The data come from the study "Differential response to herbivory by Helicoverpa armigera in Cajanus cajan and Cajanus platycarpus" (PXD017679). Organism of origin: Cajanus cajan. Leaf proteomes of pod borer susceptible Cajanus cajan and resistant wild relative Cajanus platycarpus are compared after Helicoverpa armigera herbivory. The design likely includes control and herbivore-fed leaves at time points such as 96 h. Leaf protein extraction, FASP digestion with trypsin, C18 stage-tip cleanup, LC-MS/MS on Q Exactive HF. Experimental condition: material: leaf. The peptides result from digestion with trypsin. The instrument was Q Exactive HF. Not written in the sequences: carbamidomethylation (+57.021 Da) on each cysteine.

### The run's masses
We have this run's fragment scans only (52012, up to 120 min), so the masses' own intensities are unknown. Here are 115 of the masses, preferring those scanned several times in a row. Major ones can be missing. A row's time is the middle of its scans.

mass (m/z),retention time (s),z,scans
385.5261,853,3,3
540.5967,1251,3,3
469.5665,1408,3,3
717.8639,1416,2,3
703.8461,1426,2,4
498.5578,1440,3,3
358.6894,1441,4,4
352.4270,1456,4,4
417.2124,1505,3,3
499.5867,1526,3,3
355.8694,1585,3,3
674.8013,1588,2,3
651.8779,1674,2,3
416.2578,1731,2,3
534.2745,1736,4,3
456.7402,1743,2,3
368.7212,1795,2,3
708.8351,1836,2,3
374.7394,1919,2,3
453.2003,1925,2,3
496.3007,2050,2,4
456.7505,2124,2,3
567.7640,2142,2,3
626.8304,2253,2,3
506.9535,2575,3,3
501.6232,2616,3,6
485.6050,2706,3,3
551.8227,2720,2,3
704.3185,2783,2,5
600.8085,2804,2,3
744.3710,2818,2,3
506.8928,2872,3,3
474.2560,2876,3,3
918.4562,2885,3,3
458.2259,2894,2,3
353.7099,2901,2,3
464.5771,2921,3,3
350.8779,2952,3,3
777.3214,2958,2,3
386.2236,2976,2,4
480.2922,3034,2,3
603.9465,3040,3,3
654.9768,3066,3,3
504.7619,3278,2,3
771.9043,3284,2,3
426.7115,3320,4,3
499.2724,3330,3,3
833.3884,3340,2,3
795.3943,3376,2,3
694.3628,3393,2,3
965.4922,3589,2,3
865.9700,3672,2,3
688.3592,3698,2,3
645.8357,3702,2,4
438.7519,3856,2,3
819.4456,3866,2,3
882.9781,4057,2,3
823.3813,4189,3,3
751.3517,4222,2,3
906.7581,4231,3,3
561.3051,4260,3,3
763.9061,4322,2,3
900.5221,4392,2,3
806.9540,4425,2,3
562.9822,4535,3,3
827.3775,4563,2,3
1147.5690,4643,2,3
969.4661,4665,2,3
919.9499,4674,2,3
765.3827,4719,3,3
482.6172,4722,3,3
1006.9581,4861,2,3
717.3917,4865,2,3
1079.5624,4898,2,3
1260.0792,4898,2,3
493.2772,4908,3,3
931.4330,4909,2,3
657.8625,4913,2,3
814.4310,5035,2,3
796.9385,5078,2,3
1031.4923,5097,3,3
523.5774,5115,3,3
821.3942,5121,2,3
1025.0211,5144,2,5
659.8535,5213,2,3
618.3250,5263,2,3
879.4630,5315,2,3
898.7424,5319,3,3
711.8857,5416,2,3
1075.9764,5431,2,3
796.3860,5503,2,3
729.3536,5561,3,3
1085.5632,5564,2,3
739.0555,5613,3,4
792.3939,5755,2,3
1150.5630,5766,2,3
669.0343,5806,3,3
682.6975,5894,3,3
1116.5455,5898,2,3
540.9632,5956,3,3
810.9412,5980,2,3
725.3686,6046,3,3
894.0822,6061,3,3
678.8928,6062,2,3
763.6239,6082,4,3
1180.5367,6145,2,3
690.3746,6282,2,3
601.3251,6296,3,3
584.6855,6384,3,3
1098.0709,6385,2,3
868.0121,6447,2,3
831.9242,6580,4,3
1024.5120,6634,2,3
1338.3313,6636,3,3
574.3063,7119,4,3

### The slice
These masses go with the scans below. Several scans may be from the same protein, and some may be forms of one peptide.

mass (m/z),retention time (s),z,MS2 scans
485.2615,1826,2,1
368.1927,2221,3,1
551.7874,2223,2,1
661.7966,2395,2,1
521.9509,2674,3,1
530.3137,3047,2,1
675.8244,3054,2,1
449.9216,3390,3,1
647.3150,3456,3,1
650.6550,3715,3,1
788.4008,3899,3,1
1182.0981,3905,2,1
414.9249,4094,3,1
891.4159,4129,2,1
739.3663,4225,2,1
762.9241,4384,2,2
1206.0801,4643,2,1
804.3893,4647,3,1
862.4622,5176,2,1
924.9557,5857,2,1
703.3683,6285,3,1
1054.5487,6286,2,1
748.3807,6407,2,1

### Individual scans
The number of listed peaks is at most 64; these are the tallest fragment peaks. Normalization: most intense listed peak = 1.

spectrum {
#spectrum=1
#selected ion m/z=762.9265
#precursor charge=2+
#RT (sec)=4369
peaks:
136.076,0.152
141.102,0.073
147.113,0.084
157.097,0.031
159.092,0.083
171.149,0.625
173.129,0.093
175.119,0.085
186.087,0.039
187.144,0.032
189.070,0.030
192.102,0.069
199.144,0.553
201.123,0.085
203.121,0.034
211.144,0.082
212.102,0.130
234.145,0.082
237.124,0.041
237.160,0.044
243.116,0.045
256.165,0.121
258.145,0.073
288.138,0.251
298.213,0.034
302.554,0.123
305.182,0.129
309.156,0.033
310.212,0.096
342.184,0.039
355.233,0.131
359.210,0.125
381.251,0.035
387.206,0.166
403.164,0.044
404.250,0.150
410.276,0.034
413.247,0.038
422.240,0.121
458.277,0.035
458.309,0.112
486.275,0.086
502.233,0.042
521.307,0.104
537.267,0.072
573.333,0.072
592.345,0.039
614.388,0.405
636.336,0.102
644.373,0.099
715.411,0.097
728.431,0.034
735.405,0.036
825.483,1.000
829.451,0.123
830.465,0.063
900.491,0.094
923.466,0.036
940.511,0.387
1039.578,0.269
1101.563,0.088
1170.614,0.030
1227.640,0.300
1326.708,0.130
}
Marked peaks: y_1 = 147.113, y_2 = 234.145, y_3 = 305.182, y_4 = 404.250, y_6 = 614.388, y_7 = 728.431, y_8 = 825.483, y_8 2+ = 413.247, y_9 = 940.511, y_10 = 1039.578, y_11 = 1170.614, y_12 = 1227.640, y_13 = 1326.708, b_2 = 199.144, b_3 = 298.213, b_4 = 355.233, b_5 = 486.275, a_2 = 171.149, a_5 = 458.277, int(VG) = 157.097, int(GM) = 189.070, int(PI) = 211.144, int(PN) = 212.102, int(VVG) = 256.165, int(VAS) = 258.145, int(VGM) = 288.138, int(PNP) = 309.156, int(PIV) = 310.212, int(PIVA) = 381.251, int(VVGM) = 387.206, int(GMVD) = 403.164, int(PNPI) = 422.240, int(PNPIV) = 521.307, int(PNPIVA) = 592.345
Sequence: VVVGMVDPNPIVASK (confidence 99%)

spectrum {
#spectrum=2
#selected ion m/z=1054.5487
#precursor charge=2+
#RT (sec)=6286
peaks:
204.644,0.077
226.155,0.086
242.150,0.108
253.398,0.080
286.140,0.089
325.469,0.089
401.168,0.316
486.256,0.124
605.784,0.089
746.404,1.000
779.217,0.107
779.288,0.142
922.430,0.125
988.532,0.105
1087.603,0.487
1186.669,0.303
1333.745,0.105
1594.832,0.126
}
Marked peaks: y_7 = 746.404, y_9 = 988.532, y_10 = 1087.603, y_11 = 1186.669, y_12 = 1333.745, y_14 = 1594.832, b_3 = 286.140, b_4 = 401.168, b_8 = 922.430, y_9-NH3 2+ = 486.256, int(PK) = 226.155
Sequence: LGDDIFNFVVEIPKESSAK (confidence 90%)

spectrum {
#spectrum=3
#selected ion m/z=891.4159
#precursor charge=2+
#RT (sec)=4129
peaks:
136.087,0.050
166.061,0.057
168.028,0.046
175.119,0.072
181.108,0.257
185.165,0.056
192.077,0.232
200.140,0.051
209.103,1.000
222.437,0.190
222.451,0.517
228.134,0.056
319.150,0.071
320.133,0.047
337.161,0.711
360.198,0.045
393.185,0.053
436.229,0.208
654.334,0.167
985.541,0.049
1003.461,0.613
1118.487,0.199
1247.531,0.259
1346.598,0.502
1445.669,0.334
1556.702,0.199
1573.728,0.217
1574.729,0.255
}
Marked peaks: y_1 = 175.119, y_3 = 360.198, y_5 = 654.334, y_8 = 1003.461, y_9 = 1118.487, y_10 = 1247.531, y_11 = 1346.598, y_12 = 1445.669, y_13 = 1573.728, b_2 = 209.103, b_3 = 337.161, b_4 = 436.229, y_13-NH3 = 1556.702, b_3-H2O = 319.150, b_3-NH3 = 320.133, a_2 = 181.108, int(QV-CO) = 200.140, int(QV) = 228.134, y_13 13C = 1574.729
Sequence: AHQVVEDGYEFFANR (confidence 99%)

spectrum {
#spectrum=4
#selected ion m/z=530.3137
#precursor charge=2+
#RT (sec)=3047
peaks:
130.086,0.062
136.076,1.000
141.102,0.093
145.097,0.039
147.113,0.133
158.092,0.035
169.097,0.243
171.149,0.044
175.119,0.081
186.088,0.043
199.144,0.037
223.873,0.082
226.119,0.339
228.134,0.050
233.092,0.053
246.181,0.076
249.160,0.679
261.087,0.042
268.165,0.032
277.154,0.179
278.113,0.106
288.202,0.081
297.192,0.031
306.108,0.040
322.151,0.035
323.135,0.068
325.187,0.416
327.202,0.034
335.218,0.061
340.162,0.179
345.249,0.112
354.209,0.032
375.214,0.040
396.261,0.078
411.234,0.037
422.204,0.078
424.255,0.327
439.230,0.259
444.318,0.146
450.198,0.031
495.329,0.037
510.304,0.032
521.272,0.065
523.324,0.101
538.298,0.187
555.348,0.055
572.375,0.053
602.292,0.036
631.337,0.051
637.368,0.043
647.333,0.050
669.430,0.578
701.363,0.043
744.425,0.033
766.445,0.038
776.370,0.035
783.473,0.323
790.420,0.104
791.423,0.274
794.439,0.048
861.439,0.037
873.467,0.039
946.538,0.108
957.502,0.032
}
Marked peaks: y_1 = 147.113, y_2 = 246.181, y_3 = 345.249, y_4 = 444.318, y_5 = 572.375, y_6 = 669.430, y_6 2+ = 335.218, y_7 = 783.473, y_8 = 946.538, b_2 = 277.154, y_1-NH3 = 130.086, y_5-NH3 = 555.348, y_7-NH3 = 766.445, a_2 = 249.160, int(VV-CO) = 171.149, int(VV) = 199.144, int(PQ) = 226.119, int(QV) = 228.134, int(YN) = 278.113, int(PQV) = 325.187, int(QVV) = 327.202, int(NPQ) = 340.162, int(PQVV) = 424.255, int(NPQV) = 439.230, int(PQVVV) = 523.324, immonium Y = 136.076
Sequence: IYNPQVVVK (confidence 99%)

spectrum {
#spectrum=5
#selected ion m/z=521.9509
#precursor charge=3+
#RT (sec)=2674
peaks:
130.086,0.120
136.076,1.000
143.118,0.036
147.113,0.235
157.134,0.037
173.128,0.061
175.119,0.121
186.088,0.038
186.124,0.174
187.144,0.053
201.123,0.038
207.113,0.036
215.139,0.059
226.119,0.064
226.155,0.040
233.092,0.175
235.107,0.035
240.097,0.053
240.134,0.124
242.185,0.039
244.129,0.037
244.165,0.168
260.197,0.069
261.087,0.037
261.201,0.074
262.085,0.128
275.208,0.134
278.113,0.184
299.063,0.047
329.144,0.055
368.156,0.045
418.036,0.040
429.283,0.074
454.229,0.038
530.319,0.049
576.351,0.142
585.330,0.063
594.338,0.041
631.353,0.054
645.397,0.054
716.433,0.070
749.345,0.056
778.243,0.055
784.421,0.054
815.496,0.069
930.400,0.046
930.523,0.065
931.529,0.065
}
Marked peaks: y_1 = 147.113, y_2 = 275.208, y_5 = 645.397, y_6 = 716.433, y_7 = 815.496, y_8 = 930.523, y_10 2+ = 594.338, b_2 = 278.113, b_6 = 749.345, y_1-NH3 = 130.086, y_10-H2O 2+ = 585.330, b_2-NH3 = 261.087, int(IK) = 242.185, int(KD) = 244.129, int(AEQ) = 329.144, immonium Y = 136.076, y_8 13C = 931.529
Sequence: YNVEKDVAEQIKK (confidence 99%)

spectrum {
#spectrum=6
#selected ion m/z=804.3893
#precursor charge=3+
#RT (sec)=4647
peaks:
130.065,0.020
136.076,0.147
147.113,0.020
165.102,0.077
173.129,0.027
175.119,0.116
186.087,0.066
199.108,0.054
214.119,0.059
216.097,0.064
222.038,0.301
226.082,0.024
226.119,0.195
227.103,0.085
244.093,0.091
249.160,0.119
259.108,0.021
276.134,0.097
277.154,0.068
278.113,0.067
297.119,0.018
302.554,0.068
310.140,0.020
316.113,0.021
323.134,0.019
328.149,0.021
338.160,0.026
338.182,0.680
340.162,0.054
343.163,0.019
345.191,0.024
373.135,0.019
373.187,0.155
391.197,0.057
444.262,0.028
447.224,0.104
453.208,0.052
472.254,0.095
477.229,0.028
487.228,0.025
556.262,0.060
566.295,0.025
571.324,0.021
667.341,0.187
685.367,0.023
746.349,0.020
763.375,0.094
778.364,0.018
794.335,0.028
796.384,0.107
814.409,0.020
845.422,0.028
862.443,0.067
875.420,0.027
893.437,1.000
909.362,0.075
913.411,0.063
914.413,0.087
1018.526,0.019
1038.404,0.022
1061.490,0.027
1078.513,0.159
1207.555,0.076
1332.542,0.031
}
Marked peaks: y_1 = 175.119, y_2 = 338.182, y_3 = 453.208, y_4 = 566.295, y_5 = 667.341, y_6 = 796.384, y_7 = 893.437, y_7 2+ = 447.224, y_9 = 1078.513, y_10 = 1207.555, b_2 = 277.154, b_3 = 391.197, b_6 = 763.375, b_7 = 862.443, y_7-H2O = 875.420, y_9-NH3 = 1061.490, b_3-H2O = 373.187, b_6-NH3 = 746.349, b_7-NH3 = 845.422, a_2 = 249.160, int(GQ) = 186.087, int(PE-CO) = 199.108, int(VN) = 214.119, int(NE-CO) = 216.097, int(NE-H2O) = 226.082, int(PQ) = 226.119, int(PE) = 227.103, int(NE) = 244.093, int(QF) = 276.134, int(YN) = 278.113, int(PET-H2O) = 310.140, int(EEG) = 316.113, int(PET) = 328.149, int(NPQ) = 340.162, int(VNE) = 343.163, int(NEE) = 373.135, int(PQFV) = 472.254, int(NPQF) = 487.228, int(PETLD) = 556.262, int(PQFVV) = 571.324, int(PQFVVN) = 685.367, immonium Y = 136.076
Sequence: IYNPQFVVNEEGQPETLDYR (confidence 99%)

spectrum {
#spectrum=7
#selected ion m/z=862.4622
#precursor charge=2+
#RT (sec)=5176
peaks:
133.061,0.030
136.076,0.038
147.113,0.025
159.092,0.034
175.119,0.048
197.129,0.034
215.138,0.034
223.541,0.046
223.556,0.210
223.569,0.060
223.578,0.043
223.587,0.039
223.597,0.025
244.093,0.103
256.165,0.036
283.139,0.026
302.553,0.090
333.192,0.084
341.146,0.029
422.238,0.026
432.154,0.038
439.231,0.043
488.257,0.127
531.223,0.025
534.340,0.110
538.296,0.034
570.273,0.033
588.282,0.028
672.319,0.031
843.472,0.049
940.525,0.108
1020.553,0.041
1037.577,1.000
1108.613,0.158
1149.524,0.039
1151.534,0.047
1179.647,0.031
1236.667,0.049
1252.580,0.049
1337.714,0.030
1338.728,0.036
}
Marked peaks: y_1 = 175.119, y_4 = 534.340, y_7 = 843.472, y_8 = 940.525, y_9 = 1037.577, y_10 = 1108.613, y_11 = 1179.647, y_12 = 1236.667, y_13 = 1337.714, b_3 = 256.165, b_5 = 488.257, y_9-NH3 = 1020.553, y_13 13C = 1338.728
Sequence: VGVMTGAAPPPPDVIFR (confidence 99%)

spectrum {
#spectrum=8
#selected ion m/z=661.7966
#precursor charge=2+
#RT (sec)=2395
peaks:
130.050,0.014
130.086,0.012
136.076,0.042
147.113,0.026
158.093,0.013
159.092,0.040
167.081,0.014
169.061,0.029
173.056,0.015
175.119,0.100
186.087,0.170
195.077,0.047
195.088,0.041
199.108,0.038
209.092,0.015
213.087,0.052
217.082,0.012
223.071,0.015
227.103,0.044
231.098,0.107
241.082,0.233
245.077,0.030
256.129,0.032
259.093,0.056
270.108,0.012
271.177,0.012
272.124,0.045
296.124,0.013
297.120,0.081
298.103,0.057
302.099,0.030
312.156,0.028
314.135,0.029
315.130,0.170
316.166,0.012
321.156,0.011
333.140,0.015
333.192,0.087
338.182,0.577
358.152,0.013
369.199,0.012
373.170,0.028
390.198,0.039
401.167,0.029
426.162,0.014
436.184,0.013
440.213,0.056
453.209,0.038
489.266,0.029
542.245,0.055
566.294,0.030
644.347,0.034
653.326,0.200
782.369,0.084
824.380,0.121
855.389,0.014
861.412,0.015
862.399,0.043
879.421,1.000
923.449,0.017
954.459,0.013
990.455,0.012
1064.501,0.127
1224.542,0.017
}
Marked peaks: y_1 = 175.119, y_2 = 338.182, y_3 = 453.209, y_4 = 566.294, y_5 = 653.326, y_6 = 782.369, y_7 = 879.421, y_7 2+ = 440.213, y_9 = 1064.501, b_2 = 259.093, y_1-NH3 = 158.093, y_2-NH3 = 321.156, y_3-NH3 = 436.184, y_7-H2O = 861.412, y_7-NH3 = 862.399, y_8-NH3 = 990.455, b_2-H2O = 241.082, b_3-H2O = 298.103, b_4-H2O = 426.162, a_2 = 231.098, int(GQ) = 186.087, int(PE-CO) = 199.108, int(PE-H2O) = 209.092, int(ES) = 217.082, int(PE) = 227.103, int(PES-H2O) = 296.124, int(EGQ-H2O) = 297.120, int(PES) = 314.135, int(EGQ) = 315.130, int(PESLD) = 542.245, immonium Y = 136.076
Sequence: EEGQPESLDYR (confidence 99%)
Likely also present: VGDEVYGDVNEK, charge 2, m/z 662.31; its peaks: y_1 = 147.113, b_3 = 272.124, y_3 = 390.198, b_4 = 401.167, y_4 = 489.266, y_7 = 824.380, y_8 = 923.449, y_11 = 1224.542

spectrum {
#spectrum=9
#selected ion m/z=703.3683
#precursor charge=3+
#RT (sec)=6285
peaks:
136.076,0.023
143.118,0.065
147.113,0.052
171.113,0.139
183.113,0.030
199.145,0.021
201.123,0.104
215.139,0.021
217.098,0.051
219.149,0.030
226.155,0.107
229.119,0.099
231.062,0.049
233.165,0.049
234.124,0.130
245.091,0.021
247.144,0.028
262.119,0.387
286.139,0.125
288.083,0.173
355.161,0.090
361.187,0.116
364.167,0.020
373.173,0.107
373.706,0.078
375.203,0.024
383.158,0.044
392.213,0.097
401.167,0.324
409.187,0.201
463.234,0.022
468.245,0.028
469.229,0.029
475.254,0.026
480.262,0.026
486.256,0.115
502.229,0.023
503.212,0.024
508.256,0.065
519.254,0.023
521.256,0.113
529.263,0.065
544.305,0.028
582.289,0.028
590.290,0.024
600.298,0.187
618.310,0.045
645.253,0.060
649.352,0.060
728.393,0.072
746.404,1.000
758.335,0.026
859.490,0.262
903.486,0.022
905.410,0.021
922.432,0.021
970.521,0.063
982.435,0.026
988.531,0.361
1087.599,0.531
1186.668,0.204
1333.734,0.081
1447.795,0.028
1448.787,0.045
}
The same neutral mass as scan 2, in a different charge state and at about the same time. Shared peaks include scan 2's b_3, b_4, b_8, y_7, y_9, y_10, y_11 and y_12.
Marked peaks: y_1 = 147.113, y_4 = 392.213, y_5 = 521.256, y_6 = 649.352, y_7 = 746.404, y_7 2+ = 373.706, y_8 = 859.490, y_9 = 988.531, y_10 = 1087.599, y_10 2+ = 544.305, y_11 = 1186.668, y_12 = 1333.734, b_2 = 171.113, b_3 = 286.139, b_4 = 401.167, b_8 = 922.432, y_2-NH3 = 201.123, y_7-H2O = 728.393, y_9-H2O = 970.521, y_9-NH3 2+ = 486.256, b_4-H2O = 383.158, b_7-NH3 = 758.335, b_8-NH3 = 905.410, a_2 = 143.118, a_4 = 373.173, int(VV) = 199.145, int(FV-CO) = 219.149, int(PK) = 226.155, int(DI) = 229.119, int(DD) = 231.062, int(FN-CO) = 234.124, int(FV) = 247.144, int(FN) = 262.119, int(GDD) = 288.083, int(NFV) = 361.187, int(IFN) = 375.203, int(FNF) = 409.187, int(FVVE) = 475.254, int(FNFV) = 508.256, int(PKESS) = 529.263, int(PKESSA) = 600.298
Sequence: LGDDIFNFVVEIPKESSAK (confidence 99%)
Likely also present: HLSDPFGNNLLTVIAGSAER, charge 3, m/z 704.37; its peaks: y_5 = 519.254, y_6 = 590.290, y_9 = 903.486, b_9 = 982.435

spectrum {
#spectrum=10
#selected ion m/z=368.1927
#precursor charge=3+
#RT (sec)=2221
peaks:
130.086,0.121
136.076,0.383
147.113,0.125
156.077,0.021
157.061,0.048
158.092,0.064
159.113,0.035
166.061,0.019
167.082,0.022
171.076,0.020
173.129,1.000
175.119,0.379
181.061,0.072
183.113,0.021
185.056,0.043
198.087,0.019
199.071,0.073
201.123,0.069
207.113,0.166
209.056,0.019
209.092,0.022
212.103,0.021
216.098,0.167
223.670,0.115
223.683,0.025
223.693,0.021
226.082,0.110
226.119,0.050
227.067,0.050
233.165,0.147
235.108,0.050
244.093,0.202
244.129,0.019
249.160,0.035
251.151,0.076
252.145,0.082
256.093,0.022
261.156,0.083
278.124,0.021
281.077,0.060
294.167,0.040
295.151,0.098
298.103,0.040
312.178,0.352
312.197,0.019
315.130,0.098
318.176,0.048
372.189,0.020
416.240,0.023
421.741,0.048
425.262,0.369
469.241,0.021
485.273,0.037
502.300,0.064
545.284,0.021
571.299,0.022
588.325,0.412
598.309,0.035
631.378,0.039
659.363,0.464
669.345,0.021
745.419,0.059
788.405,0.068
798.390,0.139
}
Marked peaks: y_1 = 175.119, y_2 = 312.178, y_3 = 425.262, y_4 = 588.325, y_5 = 659.363, y_6 = 788.405, b_2 = 201.123, y_1-NH3 = 158.092, y_2-H2O = 294.167, y_2-NH3 = 295.151, y_4-NH3 = 571.299, b_2-H2O = 183.113, a_2 = 173.129, int(AY-CO) = 207.113, int(NE-CO) = 216.098, int(NE-H2O) = 226.082, int(AY) = 235.108, int(NE) = 244.093, int(IH) = 251.151, int(NEA) = 315.130, immonium Y = 136.076
Sequence: SLNEAYIHR (confidence 99%)

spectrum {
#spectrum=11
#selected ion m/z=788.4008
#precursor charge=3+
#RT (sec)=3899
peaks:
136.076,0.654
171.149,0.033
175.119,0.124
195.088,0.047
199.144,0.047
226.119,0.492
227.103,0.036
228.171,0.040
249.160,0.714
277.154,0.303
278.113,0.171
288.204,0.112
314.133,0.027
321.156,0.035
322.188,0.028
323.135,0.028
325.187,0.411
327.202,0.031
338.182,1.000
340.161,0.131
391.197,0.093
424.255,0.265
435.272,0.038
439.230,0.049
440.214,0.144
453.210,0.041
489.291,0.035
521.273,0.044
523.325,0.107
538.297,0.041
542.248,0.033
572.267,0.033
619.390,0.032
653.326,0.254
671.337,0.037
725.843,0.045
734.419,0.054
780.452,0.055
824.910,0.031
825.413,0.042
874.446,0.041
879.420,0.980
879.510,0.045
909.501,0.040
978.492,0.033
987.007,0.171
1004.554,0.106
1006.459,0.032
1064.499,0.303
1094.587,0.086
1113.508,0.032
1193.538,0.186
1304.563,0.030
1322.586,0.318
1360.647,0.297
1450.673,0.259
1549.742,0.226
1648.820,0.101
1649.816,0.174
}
Compared with scan 8, the neutral mass is about 1040.60 Da heavier. Shared peaks include that scan's y_1, y_2, y_3, y_5, y_7, y_7 2+ and y_9.
Marked peaks: y_1 = 175.119, y_2 = 338.182, y_3 = 453.210, y_5 = 653.326, y_7 = 879.420, y_7 2+ = 440.214, y_9 = 1064.499, y_10 = 1193.538, y_11 = 1322.586, y_12 = 1450.673, y_12 2+ = 725.843, y_13 = 1549.742, y_14 = 1648.820, y_14 2+ = 824.910, y_15 2+ = 874.446, y_17 2+ = 987.007, b_2 = 277.154, b_3 = 391.197, y_2-NH3 = 321.156, y_11-H2O = 1304.563, y_17-NH3 2+ = 978.492, a_2 = 249.160, int(VV-CO) = 171.149, int(VV) = 199.144, int(PQ) = 226.119, int(PE) = 227.103, int(VK) = 228.171, int(YN) = 278.113, int(PES) = 314.133, int(PQV) = 325.187, int(QVV) = 327.202, int(NPQ) = 340.161, int(PQVV) = 424.255, int(NPQV) = 439.230, int(PQVVV) = 523.325, int(PESLD) = 542.248, immonium Y = 136.076, y_14 2+ 13C = 825.413, y_14 13C = 1649.816
Sequence: IYNPQVVVKEEGQPESLDYR (confidence 99%)

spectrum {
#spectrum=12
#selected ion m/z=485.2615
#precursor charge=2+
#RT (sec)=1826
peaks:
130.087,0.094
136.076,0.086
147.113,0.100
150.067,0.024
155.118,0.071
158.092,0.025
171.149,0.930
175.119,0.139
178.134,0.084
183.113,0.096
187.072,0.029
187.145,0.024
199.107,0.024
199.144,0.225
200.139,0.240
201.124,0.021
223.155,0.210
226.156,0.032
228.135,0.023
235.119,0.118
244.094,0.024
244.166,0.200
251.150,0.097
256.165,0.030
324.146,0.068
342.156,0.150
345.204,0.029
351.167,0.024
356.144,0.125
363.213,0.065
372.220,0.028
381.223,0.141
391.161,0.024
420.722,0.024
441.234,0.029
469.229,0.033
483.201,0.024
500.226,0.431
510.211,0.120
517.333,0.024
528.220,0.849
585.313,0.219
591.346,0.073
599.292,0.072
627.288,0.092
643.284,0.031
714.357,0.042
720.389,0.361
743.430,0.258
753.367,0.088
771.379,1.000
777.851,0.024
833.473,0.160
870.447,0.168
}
Marked peaks: y_1 = 147.113, y_2 = 244.166, y_3 = 381.223, y_5 = 585.313, y_6 = 714.357, y_7 = 771.379, y_8 = 870.447, b_2 = 199.144, b_3 = 256.165, y_1-NH3 = 130.087, y_2-H2O = 226.156, y_3-H2O = 363.213, y_7-H2O = 753.367, a_2 = 171.149, int(GE) = 187.072, int(HP) = 235.119, int(GEG) = 244.094, int(GFH) = 342.156, int(GEGF) = 391.161
Sequence: VVGEGFHPK (confidence 99%)

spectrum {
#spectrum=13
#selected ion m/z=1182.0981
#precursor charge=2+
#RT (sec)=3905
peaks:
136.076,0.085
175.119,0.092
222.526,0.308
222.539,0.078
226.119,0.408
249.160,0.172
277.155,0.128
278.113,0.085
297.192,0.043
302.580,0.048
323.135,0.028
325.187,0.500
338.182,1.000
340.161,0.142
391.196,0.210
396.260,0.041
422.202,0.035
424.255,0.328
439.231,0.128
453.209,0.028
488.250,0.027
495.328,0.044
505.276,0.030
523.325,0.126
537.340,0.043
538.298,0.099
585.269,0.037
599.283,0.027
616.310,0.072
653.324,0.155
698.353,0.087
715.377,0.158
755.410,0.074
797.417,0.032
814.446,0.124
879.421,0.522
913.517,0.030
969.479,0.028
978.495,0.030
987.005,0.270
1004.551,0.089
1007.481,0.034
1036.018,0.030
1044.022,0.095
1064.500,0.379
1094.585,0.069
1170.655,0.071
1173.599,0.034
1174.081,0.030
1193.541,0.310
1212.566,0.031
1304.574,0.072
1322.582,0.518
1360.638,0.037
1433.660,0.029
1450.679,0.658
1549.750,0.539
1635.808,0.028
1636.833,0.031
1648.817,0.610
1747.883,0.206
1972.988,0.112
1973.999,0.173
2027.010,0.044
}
Same neutral mass as scan 11, at another charge and at about the same time. Shared peaks include that scan's y_7, y_9, y_10, y_11, y_12, y_13, y_14 and y_17 2+.
Marked peaks: y_1 = 175.119, y_2 = 338.182, y_3 = 453.209, y_5 = 653.324, y_7 = 879.421, y_8 = 1007.481, y_9 = 1064.500, y_10 = 1193.541, y_11 = 1322.582, y_12 = 1450.679, y_13 = 1549.750, y_14 = 1648.817, y_15 = 1747.883, y_17 = 1972.988, y_17 2+ = 987.005, y_18 2+ = 1044.022, b_2 = 277.155, b_3 = 391.196, b_4 = 488.250, b_5 = 616.310, b_6 = 715.377, b_7 = 814.446, b_8 = 913.517, b_10 = 1170.655, y_11-H2O = 1304.574, y_12-NH3 = 1433.660, y_17-NH3 2+ = 978.495, b_5-NH3 = 599.283, b_6-NH3 = 698.353, b_7-NH3 = 797.417, a_2 = 249.160, int(PQ) = 226.119, int(YN) = 278.113, int(PQV) = 325.187, int(NPQ) = 340.161, int(PQVV) = 424.255, int(NPQV) = 439.231, int(PQVVV) = 523.325, immonium Y = 136.076, y_17 13C = 1973.999
Sequence: IYNPQVVVKEEGQPESLDYR (confidence 99%)

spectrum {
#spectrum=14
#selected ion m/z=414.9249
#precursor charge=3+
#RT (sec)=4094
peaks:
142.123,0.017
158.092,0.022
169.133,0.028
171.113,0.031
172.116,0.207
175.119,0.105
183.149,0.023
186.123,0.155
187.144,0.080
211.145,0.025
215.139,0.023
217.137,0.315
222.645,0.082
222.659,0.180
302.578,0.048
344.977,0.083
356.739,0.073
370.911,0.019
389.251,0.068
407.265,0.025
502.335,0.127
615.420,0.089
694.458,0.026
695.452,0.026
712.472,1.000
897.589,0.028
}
Marked peaks: y_1 = 175.119, y_3 = 389.251, y_4 = 502.335, y_5 = 615.420, y_6 = 712.472, y_6 2+ = 356.739, y_8 = 897.589, y_1-NH3 = 158.092, y_3-H2O 2+ = 186.123, y_6-H2O = 694.458, y_6-NH3 = 695.452, a_2 = 217.137, int(PL-CO) = 183.149, int(LT-CO) = 187.144, int(PL) = 211.145, int(LT) = 215.139
Sequence: MLTGKPLLTLR (confidence 99%)

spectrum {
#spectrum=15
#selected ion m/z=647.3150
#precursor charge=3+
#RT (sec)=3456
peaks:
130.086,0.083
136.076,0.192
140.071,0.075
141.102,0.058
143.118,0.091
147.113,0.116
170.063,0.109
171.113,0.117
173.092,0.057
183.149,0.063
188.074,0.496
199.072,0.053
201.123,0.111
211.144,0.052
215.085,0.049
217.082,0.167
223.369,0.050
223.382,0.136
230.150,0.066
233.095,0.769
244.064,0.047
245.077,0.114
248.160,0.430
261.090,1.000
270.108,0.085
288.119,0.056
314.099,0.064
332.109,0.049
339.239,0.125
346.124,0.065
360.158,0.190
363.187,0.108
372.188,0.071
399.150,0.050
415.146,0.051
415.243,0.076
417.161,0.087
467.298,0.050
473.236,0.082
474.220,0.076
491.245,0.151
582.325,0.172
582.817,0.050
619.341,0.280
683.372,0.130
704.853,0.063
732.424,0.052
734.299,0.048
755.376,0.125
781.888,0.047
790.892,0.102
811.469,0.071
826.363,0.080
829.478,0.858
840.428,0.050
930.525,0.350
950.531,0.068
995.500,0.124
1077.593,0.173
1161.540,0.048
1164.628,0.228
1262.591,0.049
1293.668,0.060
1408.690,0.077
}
Marked peaks: y_1 = 147.113, y_2 = 248.160, y_3 = 363.187, y_4 = 491.245, y_5 = 619.341, y_6 = 732.424, y_7 = 829.478, y_7 2+ = 415.243, y_8 = 930.525, y_9 = 1077.593, y_10 = 1164.628, y_10 2+ = 582.817, y_11 = 1293.668, y_12 = 1408.690, y_12 2+ = 704.853, y_13 2+ = 755.376, y_14 2+ = 790.892, y_15 2+ = 840.428, b_2 = 261.090, b_3 = 360.158, y_1-NH3 = 130.086, y_2-H2O = 230.150, y_3-H2O 2+ = 173.092, y_4-H2O = 473.236, y_4-NH3 = 474.220, y_7-H2O = 811.469, y_14-H2O 2+ = 781.888, a_2 = 233.095, int(VA-CO) = 143.118, int(VA) = 171.113, int(PI-CO) = 183.149, int(TD-H2O) = 199.072, int(PI) = 211.144, int(TD) = 217.082, int(DE) = 245.077, int(ATD-H2O) = 270.108, int(ATD) = 288.119, int(DES-H2O) = 314.099, int(DES) = 332.109, int(PIK) = 339.239, int(TDE) = 346.124, int(KQD) = 372.188, int(ATDE) = 417.161, int(PIKQ) = 467.298, int(PIKQD) = 582.325, int(PIKQDT) = 683.372
Sequence: MEVATDESFTPIKQDTK (confidence 99%)

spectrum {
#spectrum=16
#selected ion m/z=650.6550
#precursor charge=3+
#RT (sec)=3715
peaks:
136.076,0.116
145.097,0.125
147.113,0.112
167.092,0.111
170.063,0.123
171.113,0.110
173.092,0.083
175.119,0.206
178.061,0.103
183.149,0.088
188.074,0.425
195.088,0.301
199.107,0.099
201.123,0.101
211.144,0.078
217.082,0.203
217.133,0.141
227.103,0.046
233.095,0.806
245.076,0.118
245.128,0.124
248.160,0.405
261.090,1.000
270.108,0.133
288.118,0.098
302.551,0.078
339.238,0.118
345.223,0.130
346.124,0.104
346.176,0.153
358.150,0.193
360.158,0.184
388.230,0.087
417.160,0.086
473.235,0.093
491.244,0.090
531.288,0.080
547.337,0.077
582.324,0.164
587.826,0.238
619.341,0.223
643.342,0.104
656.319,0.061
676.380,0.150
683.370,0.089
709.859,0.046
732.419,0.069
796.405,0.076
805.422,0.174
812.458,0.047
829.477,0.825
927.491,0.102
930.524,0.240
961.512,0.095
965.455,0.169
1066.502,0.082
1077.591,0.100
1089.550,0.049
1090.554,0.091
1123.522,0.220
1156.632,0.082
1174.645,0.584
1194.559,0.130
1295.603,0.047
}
Marked peaks: y_1 = 147.113, y_2 = 248.160, y_4 = 491.244, y_5 = 619.341, y_6 = 732.419, y_7 = 829.477, y_8 = 930.524, y_9 = 1077.591, y_10 = 1174.645, y_10 2+ = 587.826, y_12 2+ = 709.859, b_2 = 261.090, b_3 = 360.158, y_3-H2O 2+ = 173.092, y_4-H2O = 473.235, y_10-H2O = 1156.632, y_11-H2O 2+ = 643.342, a_2 = 233.095, int(VA) = 171.113, int(PI-CO) = 183.149, int(TP) = 199.107, int(PI) = 211.144, int(TD) = 217.082, int(PF-CO) = 217.133, int(EP) = 227.103, int(DE) = 245.076, int(PF) = 245.128, int(ATD-H2O) = 270.108, int(ATD) = 288.118, int(PIK) = 339.238, int(TDE) = 346.124, int(PFT) = 346.176, int(ATDE) = 417.160, int(PIKQD) = 582.324, int(PIKQDT) = 683.370
Sequence: MEVATDEPFTPIKQDTK (confidence 99%)
Likely also present: GHYLNATAGTCEEMIKR, charge 3, m/z 650.98; its peaks: y_1 = 175.119, b_2 = 195.088, b_3 = 358.150, y_4 = 547.337, b_6 = 656.319, y_5 = 676.380, y_6 = 805.422, y_7 = 965.455, y_8 = 1066.502, y_9 = 1123.522, y_10 = 1194.559, y_11 = 1295.603

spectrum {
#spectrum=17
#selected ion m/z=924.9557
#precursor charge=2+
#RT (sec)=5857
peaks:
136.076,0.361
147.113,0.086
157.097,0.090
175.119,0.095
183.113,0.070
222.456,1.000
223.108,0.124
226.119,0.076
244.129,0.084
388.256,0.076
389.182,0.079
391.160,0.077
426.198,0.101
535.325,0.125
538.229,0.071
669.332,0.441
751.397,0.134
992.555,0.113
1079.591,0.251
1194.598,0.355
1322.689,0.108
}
Marked peaks: y_1 = 147.113, y_3 = 388.256, y_4 = 535.325, y_6 = 751.397, y_11 = 1194.598, b_2 = 157.097, b_3 = 244.129, b_3-H2O = 226.119, b_4-H2O = 389.182, int(FGAD) = 391.160, immonium Y = 136.076
Sequence: GVSYTFGADTVSEFLQK (confidence 90%)

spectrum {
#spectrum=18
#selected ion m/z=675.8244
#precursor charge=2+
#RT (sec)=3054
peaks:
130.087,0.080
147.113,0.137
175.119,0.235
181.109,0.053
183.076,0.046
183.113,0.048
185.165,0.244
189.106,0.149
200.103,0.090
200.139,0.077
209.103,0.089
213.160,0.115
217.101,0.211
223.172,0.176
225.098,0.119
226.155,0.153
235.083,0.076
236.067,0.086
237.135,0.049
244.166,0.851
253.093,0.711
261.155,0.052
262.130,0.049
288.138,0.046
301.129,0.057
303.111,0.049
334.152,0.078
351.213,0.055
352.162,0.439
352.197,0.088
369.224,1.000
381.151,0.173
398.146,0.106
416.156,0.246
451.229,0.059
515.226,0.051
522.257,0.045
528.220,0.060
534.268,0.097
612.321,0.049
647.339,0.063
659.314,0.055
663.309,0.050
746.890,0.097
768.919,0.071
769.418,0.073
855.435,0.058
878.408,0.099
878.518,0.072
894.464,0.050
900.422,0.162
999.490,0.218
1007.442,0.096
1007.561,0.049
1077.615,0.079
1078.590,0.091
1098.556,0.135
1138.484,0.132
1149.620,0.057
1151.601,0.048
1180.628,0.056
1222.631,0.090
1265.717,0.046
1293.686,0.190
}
Marked peaks: y_1 = 147.113, y_2 = 261.155, y_4 = 534.268, y_5 = 663.309, y_7 = 878.408, y_8 = 1007.442, y_9 = 1138.484, b_2 = 213.160, y_1-NH3 = 130.087, a_2 = 185.165
Sequence: VIMETNESWNK (confidence 90%)

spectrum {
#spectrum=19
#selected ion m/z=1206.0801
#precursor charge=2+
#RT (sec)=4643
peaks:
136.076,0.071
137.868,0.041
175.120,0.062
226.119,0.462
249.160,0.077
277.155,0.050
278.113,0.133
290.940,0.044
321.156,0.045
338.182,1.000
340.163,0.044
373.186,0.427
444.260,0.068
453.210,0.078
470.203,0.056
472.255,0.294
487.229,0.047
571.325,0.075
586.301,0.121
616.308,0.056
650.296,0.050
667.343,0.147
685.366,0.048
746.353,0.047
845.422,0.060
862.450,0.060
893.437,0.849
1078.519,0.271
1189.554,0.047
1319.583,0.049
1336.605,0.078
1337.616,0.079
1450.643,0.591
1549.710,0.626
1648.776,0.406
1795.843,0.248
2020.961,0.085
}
Same neutral mass as scan 6, in a different charge state and at about the same time. The peaks in common include that scan's b_2, b_7, y_1, y_2, y_3, y_5, y_7 and y_9.
Marked peaks: y_1 = 175.120, y_2 = 338.182, y_3 = 453.210, y_5 = 667.343, y_7 = 893.437, y_9 = 1078.519, y_11 = 1336.605, y_12 = 1450.643, y_13 = 1549.710, y_14 = 1648.776, y_15 = 1795.843, y_17 = 2020.961, b_2 = 277.155, b_5 = 616.308, b_7 = 862.450, y_2-NH3 = 321.156, y_10-H2O = 1189.554, y_11-NH3 = 1319.583, b_3-H2O = 373.186, b_6-NH3 = 746.353, b_7-NH3 = 845.422, a_2 = 249.160, int(PQ) = 226.119, int(YN) = 278.113, int(NPQ) = 340.163, int(PQFV) = 472.255, int(NPQF) = 487.229, int(PQFVV) = 571.325, int(PQFVVN) = 685.366, immonium Y = 136.076, y_11 13C = 1337.616
Sequence: IYNPQFVVNEEGQPETLDYR (confidence 99%)

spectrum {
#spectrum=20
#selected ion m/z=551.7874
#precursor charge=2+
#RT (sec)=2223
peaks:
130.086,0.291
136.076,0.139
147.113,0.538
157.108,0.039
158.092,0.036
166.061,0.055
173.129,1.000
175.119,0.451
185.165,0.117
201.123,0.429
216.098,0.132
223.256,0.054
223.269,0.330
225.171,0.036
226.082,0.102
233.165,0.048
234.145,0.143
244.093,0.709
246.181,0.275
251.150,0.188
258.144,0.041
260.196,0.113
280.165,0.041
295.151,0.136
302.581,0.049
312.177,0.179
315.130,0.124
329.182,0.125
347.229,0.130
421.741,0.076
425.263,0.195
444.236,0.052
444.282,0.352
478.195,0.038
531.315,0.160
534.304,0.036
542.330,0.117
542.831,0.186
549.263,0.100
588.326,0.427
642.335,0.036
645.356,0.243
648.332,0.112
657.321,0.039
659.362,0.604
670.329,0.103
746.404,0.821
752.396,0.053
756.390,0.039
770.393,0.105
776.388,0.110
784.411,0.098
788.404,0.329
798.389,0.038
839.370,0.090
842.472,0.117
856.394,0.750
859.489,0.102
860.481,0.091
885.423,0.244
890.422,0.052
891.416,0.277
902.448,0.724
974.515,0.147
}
The same neutral mass as scan 10, at another charge and at about the same time. The peaks in common include scan 10's b_2, y_1, y_2, y_3, y_4, y_5 and y_6.
Marked peaks: y_1 = 175.119, y_2 = 312.177, y_3 = 425.263, y_4 = 588.326, y_5 = 659.362, y_6 = 788.404, y_7 = 902.448, b_2 = 201.123, y_1-H2O = 157.108, y_1-NH3 = 158.092, y_2-NH3 = 295.151, y_5-NH3 = 642.335, y_6-H2O = 770.393, y_7-NH3 = 885.423, a_2 = 173.129, int(NEA) = 315.130, int(NEAY) = 478.195, immonium Y = 136.076
Sequence: SLNEAYIHR (confidence 99%)
Likely also present: VLDGAVGTTDR, charge 2, m/z 552.29; its peaks: y_5 = 549.263, y_6 = 648.332, y_8 = 776.388, y_9 = 891.416

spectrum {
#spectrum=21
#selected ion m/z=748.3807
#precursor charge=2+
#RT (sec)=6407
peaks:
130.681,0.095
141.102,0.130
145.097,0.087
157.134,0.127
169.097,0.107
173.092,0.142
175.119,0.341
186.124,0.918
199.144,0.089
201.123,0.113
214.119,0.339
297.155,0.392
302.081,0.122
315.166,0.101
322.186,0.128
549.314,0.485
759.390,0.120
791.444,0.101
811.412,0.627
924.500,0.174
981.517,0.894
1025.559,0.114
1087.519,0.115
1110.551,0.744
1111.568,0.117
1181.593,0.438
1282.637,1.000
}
Marked peaks: y_1 = 175.119, y_2 = 322.186, y_4 = 549.314, y_6 = 811.412, y_7 = 924.500, y_8 = 981.517, y_9 = 1110.551, y_10 = 1181.593, y_11 = 1282.637, b_2 = 214.119, b_3 = 315.166, b_3-H2O = 297.155, a_2 = 186.124, int(TA-CO) = 145.097, int(TA) = 173.092, int(VT) = 201.123
Sequence: NVTAEGIFDNIFR (confidence 99%)

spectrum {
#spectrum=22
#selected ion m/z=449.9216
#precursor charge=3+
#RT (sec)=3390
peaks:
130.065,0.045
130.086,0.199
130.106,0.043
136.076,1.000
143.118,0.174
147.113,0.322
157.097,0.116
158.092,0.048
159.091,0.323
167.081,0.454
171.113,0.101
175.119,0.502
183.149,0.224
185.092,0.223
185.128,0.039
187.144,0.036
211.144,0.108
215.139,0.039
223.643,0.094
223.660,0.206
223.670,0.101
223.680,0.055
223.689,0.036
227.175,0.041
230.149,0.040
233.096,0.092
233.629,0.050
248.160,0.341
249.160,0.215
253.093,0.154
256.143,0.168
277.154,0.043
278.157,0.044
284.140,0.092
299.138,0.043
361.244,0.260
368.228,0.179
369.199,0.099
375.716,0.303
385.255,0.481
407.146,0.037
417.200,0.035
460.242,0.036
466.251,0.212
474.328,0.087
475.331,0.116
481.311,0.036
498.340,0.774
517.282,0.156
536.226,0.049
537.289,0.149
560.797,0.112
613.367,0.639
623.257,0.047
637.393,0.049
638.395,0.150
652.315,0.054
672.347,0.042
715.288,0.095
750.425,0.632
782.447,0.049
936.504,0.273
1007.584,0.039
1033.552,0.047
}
Marked peaks: y_1 = 175.119, y_3 = 385.255, y_4 = 498.340, y_5 = 613.367, y_6 = 750.425, y_6 2+ = 375.716, y_7 = 936.504, y_8 = 1033.552, y_8 2+ = 517.282, y_9 2+ = 560.797, y_1-NH3 = 158.092, y_3-NH3 = 368.228, y_4-NH3 = 481.311, y_7-NH3 2+ = 460.242, b_2-NH3 = 211.144, b_7-NH3 2+ = 417.200, int(SP-CO) = 157.097, int(SP-H2O) = 167.081, int(SP) = 185.092, int(HD) = 253.093, int(PW-CO) = 256.143, int(PW) = 284.140, int(PWHD) = 536.226, immonium W = 159.091
Sequence: KVSPWHDIPLR (confidence 99%)

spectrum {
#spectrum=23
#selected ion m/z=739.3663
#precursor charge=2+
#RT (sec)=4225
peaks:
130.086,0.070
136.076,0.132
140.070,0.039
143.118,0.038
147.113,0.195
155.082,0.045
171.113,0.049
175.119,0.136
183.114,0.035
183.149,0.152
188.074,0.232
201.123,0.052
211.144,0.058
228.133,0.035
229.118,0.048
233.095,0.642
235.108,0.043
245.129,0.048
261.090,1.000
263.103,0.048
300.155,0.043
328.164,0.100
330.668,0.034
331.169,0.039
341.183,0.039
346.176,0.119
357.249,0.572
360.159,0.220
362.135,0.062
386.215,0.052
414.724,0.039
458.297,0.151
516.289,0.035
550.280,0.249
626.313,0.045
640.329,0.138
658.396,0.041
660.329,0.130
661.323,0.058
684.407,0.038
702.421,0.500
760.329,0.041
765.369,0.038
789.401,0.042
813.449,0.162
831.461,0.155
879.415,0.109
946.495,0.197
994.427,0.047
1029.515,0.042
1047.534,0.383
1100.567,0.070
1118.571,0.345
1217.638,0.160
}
Against scan 16, the neutral mass is about 472.23 Da lighter. Shared peaks include scan 16's b_2, b_3 and y_1. Moved by the same mass: scan 16's y_7 to 357.249 (y_3 here), y_8 to 458.297 (y_4 here), y_10 to 702.421 (y_6 here).
Marked peaks: y_1 = 147.113, y_3 = 357.249, y_4 = 458.297, y_6 = 702.421, y_7 = 831.461, y_8 = 946.495, y_9 = 1047.534, y_10 = 1118.571, y_11 = 1217.638, b_2 = 261.090, b_3 = 360.159, y_1-NH3 = 130.086, y_6-H2O = 684.407, y_7-H2O = 813.449, y_10-H2O = 1100.567, a_2 = 233.095, int(VA-CO) = 143.118, int(VA) = 171.113, int(PI-CO) = 183.149, int(EV-CO) = 201.123, int(PI) = 211.144, int(EV) = 229.118, int(PF) = 245.129, int(EVA) = 300.155, int(PFT-H2O) = 328.164, int(PFT) = 346.176
Sequence: MEVATDEPFTPIK (confidence 99%)

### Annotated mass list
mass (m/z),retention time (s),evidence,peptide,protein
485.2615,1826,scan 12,VVGEGFHPK,"Riboflavin biosynthesis protein PYRD, chloroplastic (A0A151T5Q7)"
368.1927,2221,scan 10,SLNEAYIHR,"Riboflavin biosynthesis protein PYRD, chloroplastic (A0A151T5Q7)"
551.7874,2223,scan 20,SLNEAYIHR,"Riboflavin biosynthesis protein PYRD, chloroplastic (A0A151T5Q7)"
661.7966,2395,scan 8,EEGQPESLDYR,inorganic diphosphatase (A0A151S0Z7)
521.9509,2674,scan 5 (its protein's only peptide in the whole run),YNVEKDVAEQIKK,Dynein light chain (A0A151T0F4) (rests on one peptide)
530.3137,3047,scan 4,IYNPQVVVK,inorganic diphosphatase (A0A151S0Z7)
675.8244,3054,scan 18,VIMETNESWNK,a variant or close relative of inorganic diphosphatase (A0A151S0Z7)
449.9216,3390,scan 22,KVSPWHDIPLR,inorganic diphosphatase (A0A151S0Z7)
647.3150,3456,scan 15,MEVATDESFTPIKQDTK,inorganic diphosphatase (A0A151S0Z7)
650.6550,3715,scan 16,MEVATDEPFTPIKQDTK,a variant or close relative of inorganic diphosphatase (A0A151S0Z7)
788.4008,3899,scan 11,IYNPQVVVKEEGQPESLDYR,inorganic diphosphatase (A0A151S0Z7)
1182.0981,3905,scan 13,IYNPQVVVKEEGQPESLDYR,inorganic diphosphatase (A0A151S0Z7)
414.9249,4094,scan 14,MLTGKPLLTLR,"Riboflavin biosynthesis protein PYRD, chloroplastic (A0A151T5Q7)"
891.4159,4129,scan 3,AHQVVEDGYEFFANR,Serine/threonine-protein phosphatase (A0A151U5F9)
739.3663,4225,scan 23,MEVATDEPFTPIK,a variant or close relative of inorganic diphosphatase (A0A151S0Z7)
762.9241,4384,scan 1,VVVGMVDPNPIVASK,"Riboflavin biosynthesis protein PYRD, chloroplastic (A0A151T5Q7)"
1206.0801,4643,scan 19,IYNPQFVVNEEGQPETLDYR,a variant or close relative of inorganic diphosphatase (A0A151S0Z7)
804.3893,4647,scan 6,IYNPQFVVNEEGQPETLDYR,a variant or close relative of inorganic diphosphatase (A0A151S0Z7)
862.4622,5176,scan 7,VGVMTGAAPPPPDVIFR,Medium-chain-fatty-acid--CoA ligase (A0A151SCZ9)
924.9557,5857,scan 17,GVSYTFGADTVSEFLQK,Serine/threonine-protein phosphatase (A0A151U5F9)
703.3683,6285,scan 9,LGDDIFNFVVEIPKESSAK,inorganic diphosphatase (A0A151S0Z7)
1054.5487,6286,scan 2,LGDDIFNFVVEIPKESSAK,inorganic diphosphatase (A0A151S0Z7)
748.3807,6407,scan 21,NVTAEGIFDNIFR,Medium-chain-fatty-acid--CoA ligase (A0A151SCZ9)

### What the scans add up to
- Scans 1, 10, 12, 14 and 20: 4 peptides of Riboflavin biosynthesis protein PYRD, chloroplastic (KK1_016897, A0A151T5Q7). These scans cover residues 109-117, 168-182 and 205-224 of its 429 residues.
- Scans 2, 4, 6, 8, 9, 11, 13, 15, 16, 18, 19, 22 and 23: 10 peptides of inorganic diphosphatase (KK1_029858, A0A151S0Z7) or of its close relatives.
- Scans 3 and 17: 2 peptides of Serine/threonine-protein phosphatase (KK1_007217, A0A151U5F9). These scans cover residues 218-234 and 243-257 of its 324 residues.
- Scans 7 and 21: 2 peptides of Medium-chain-fatty-acid--CoA ligase (KK1_025394, A0A151SCZ9). These scans cover residues 256-268 and 299-315 of its 551 residues.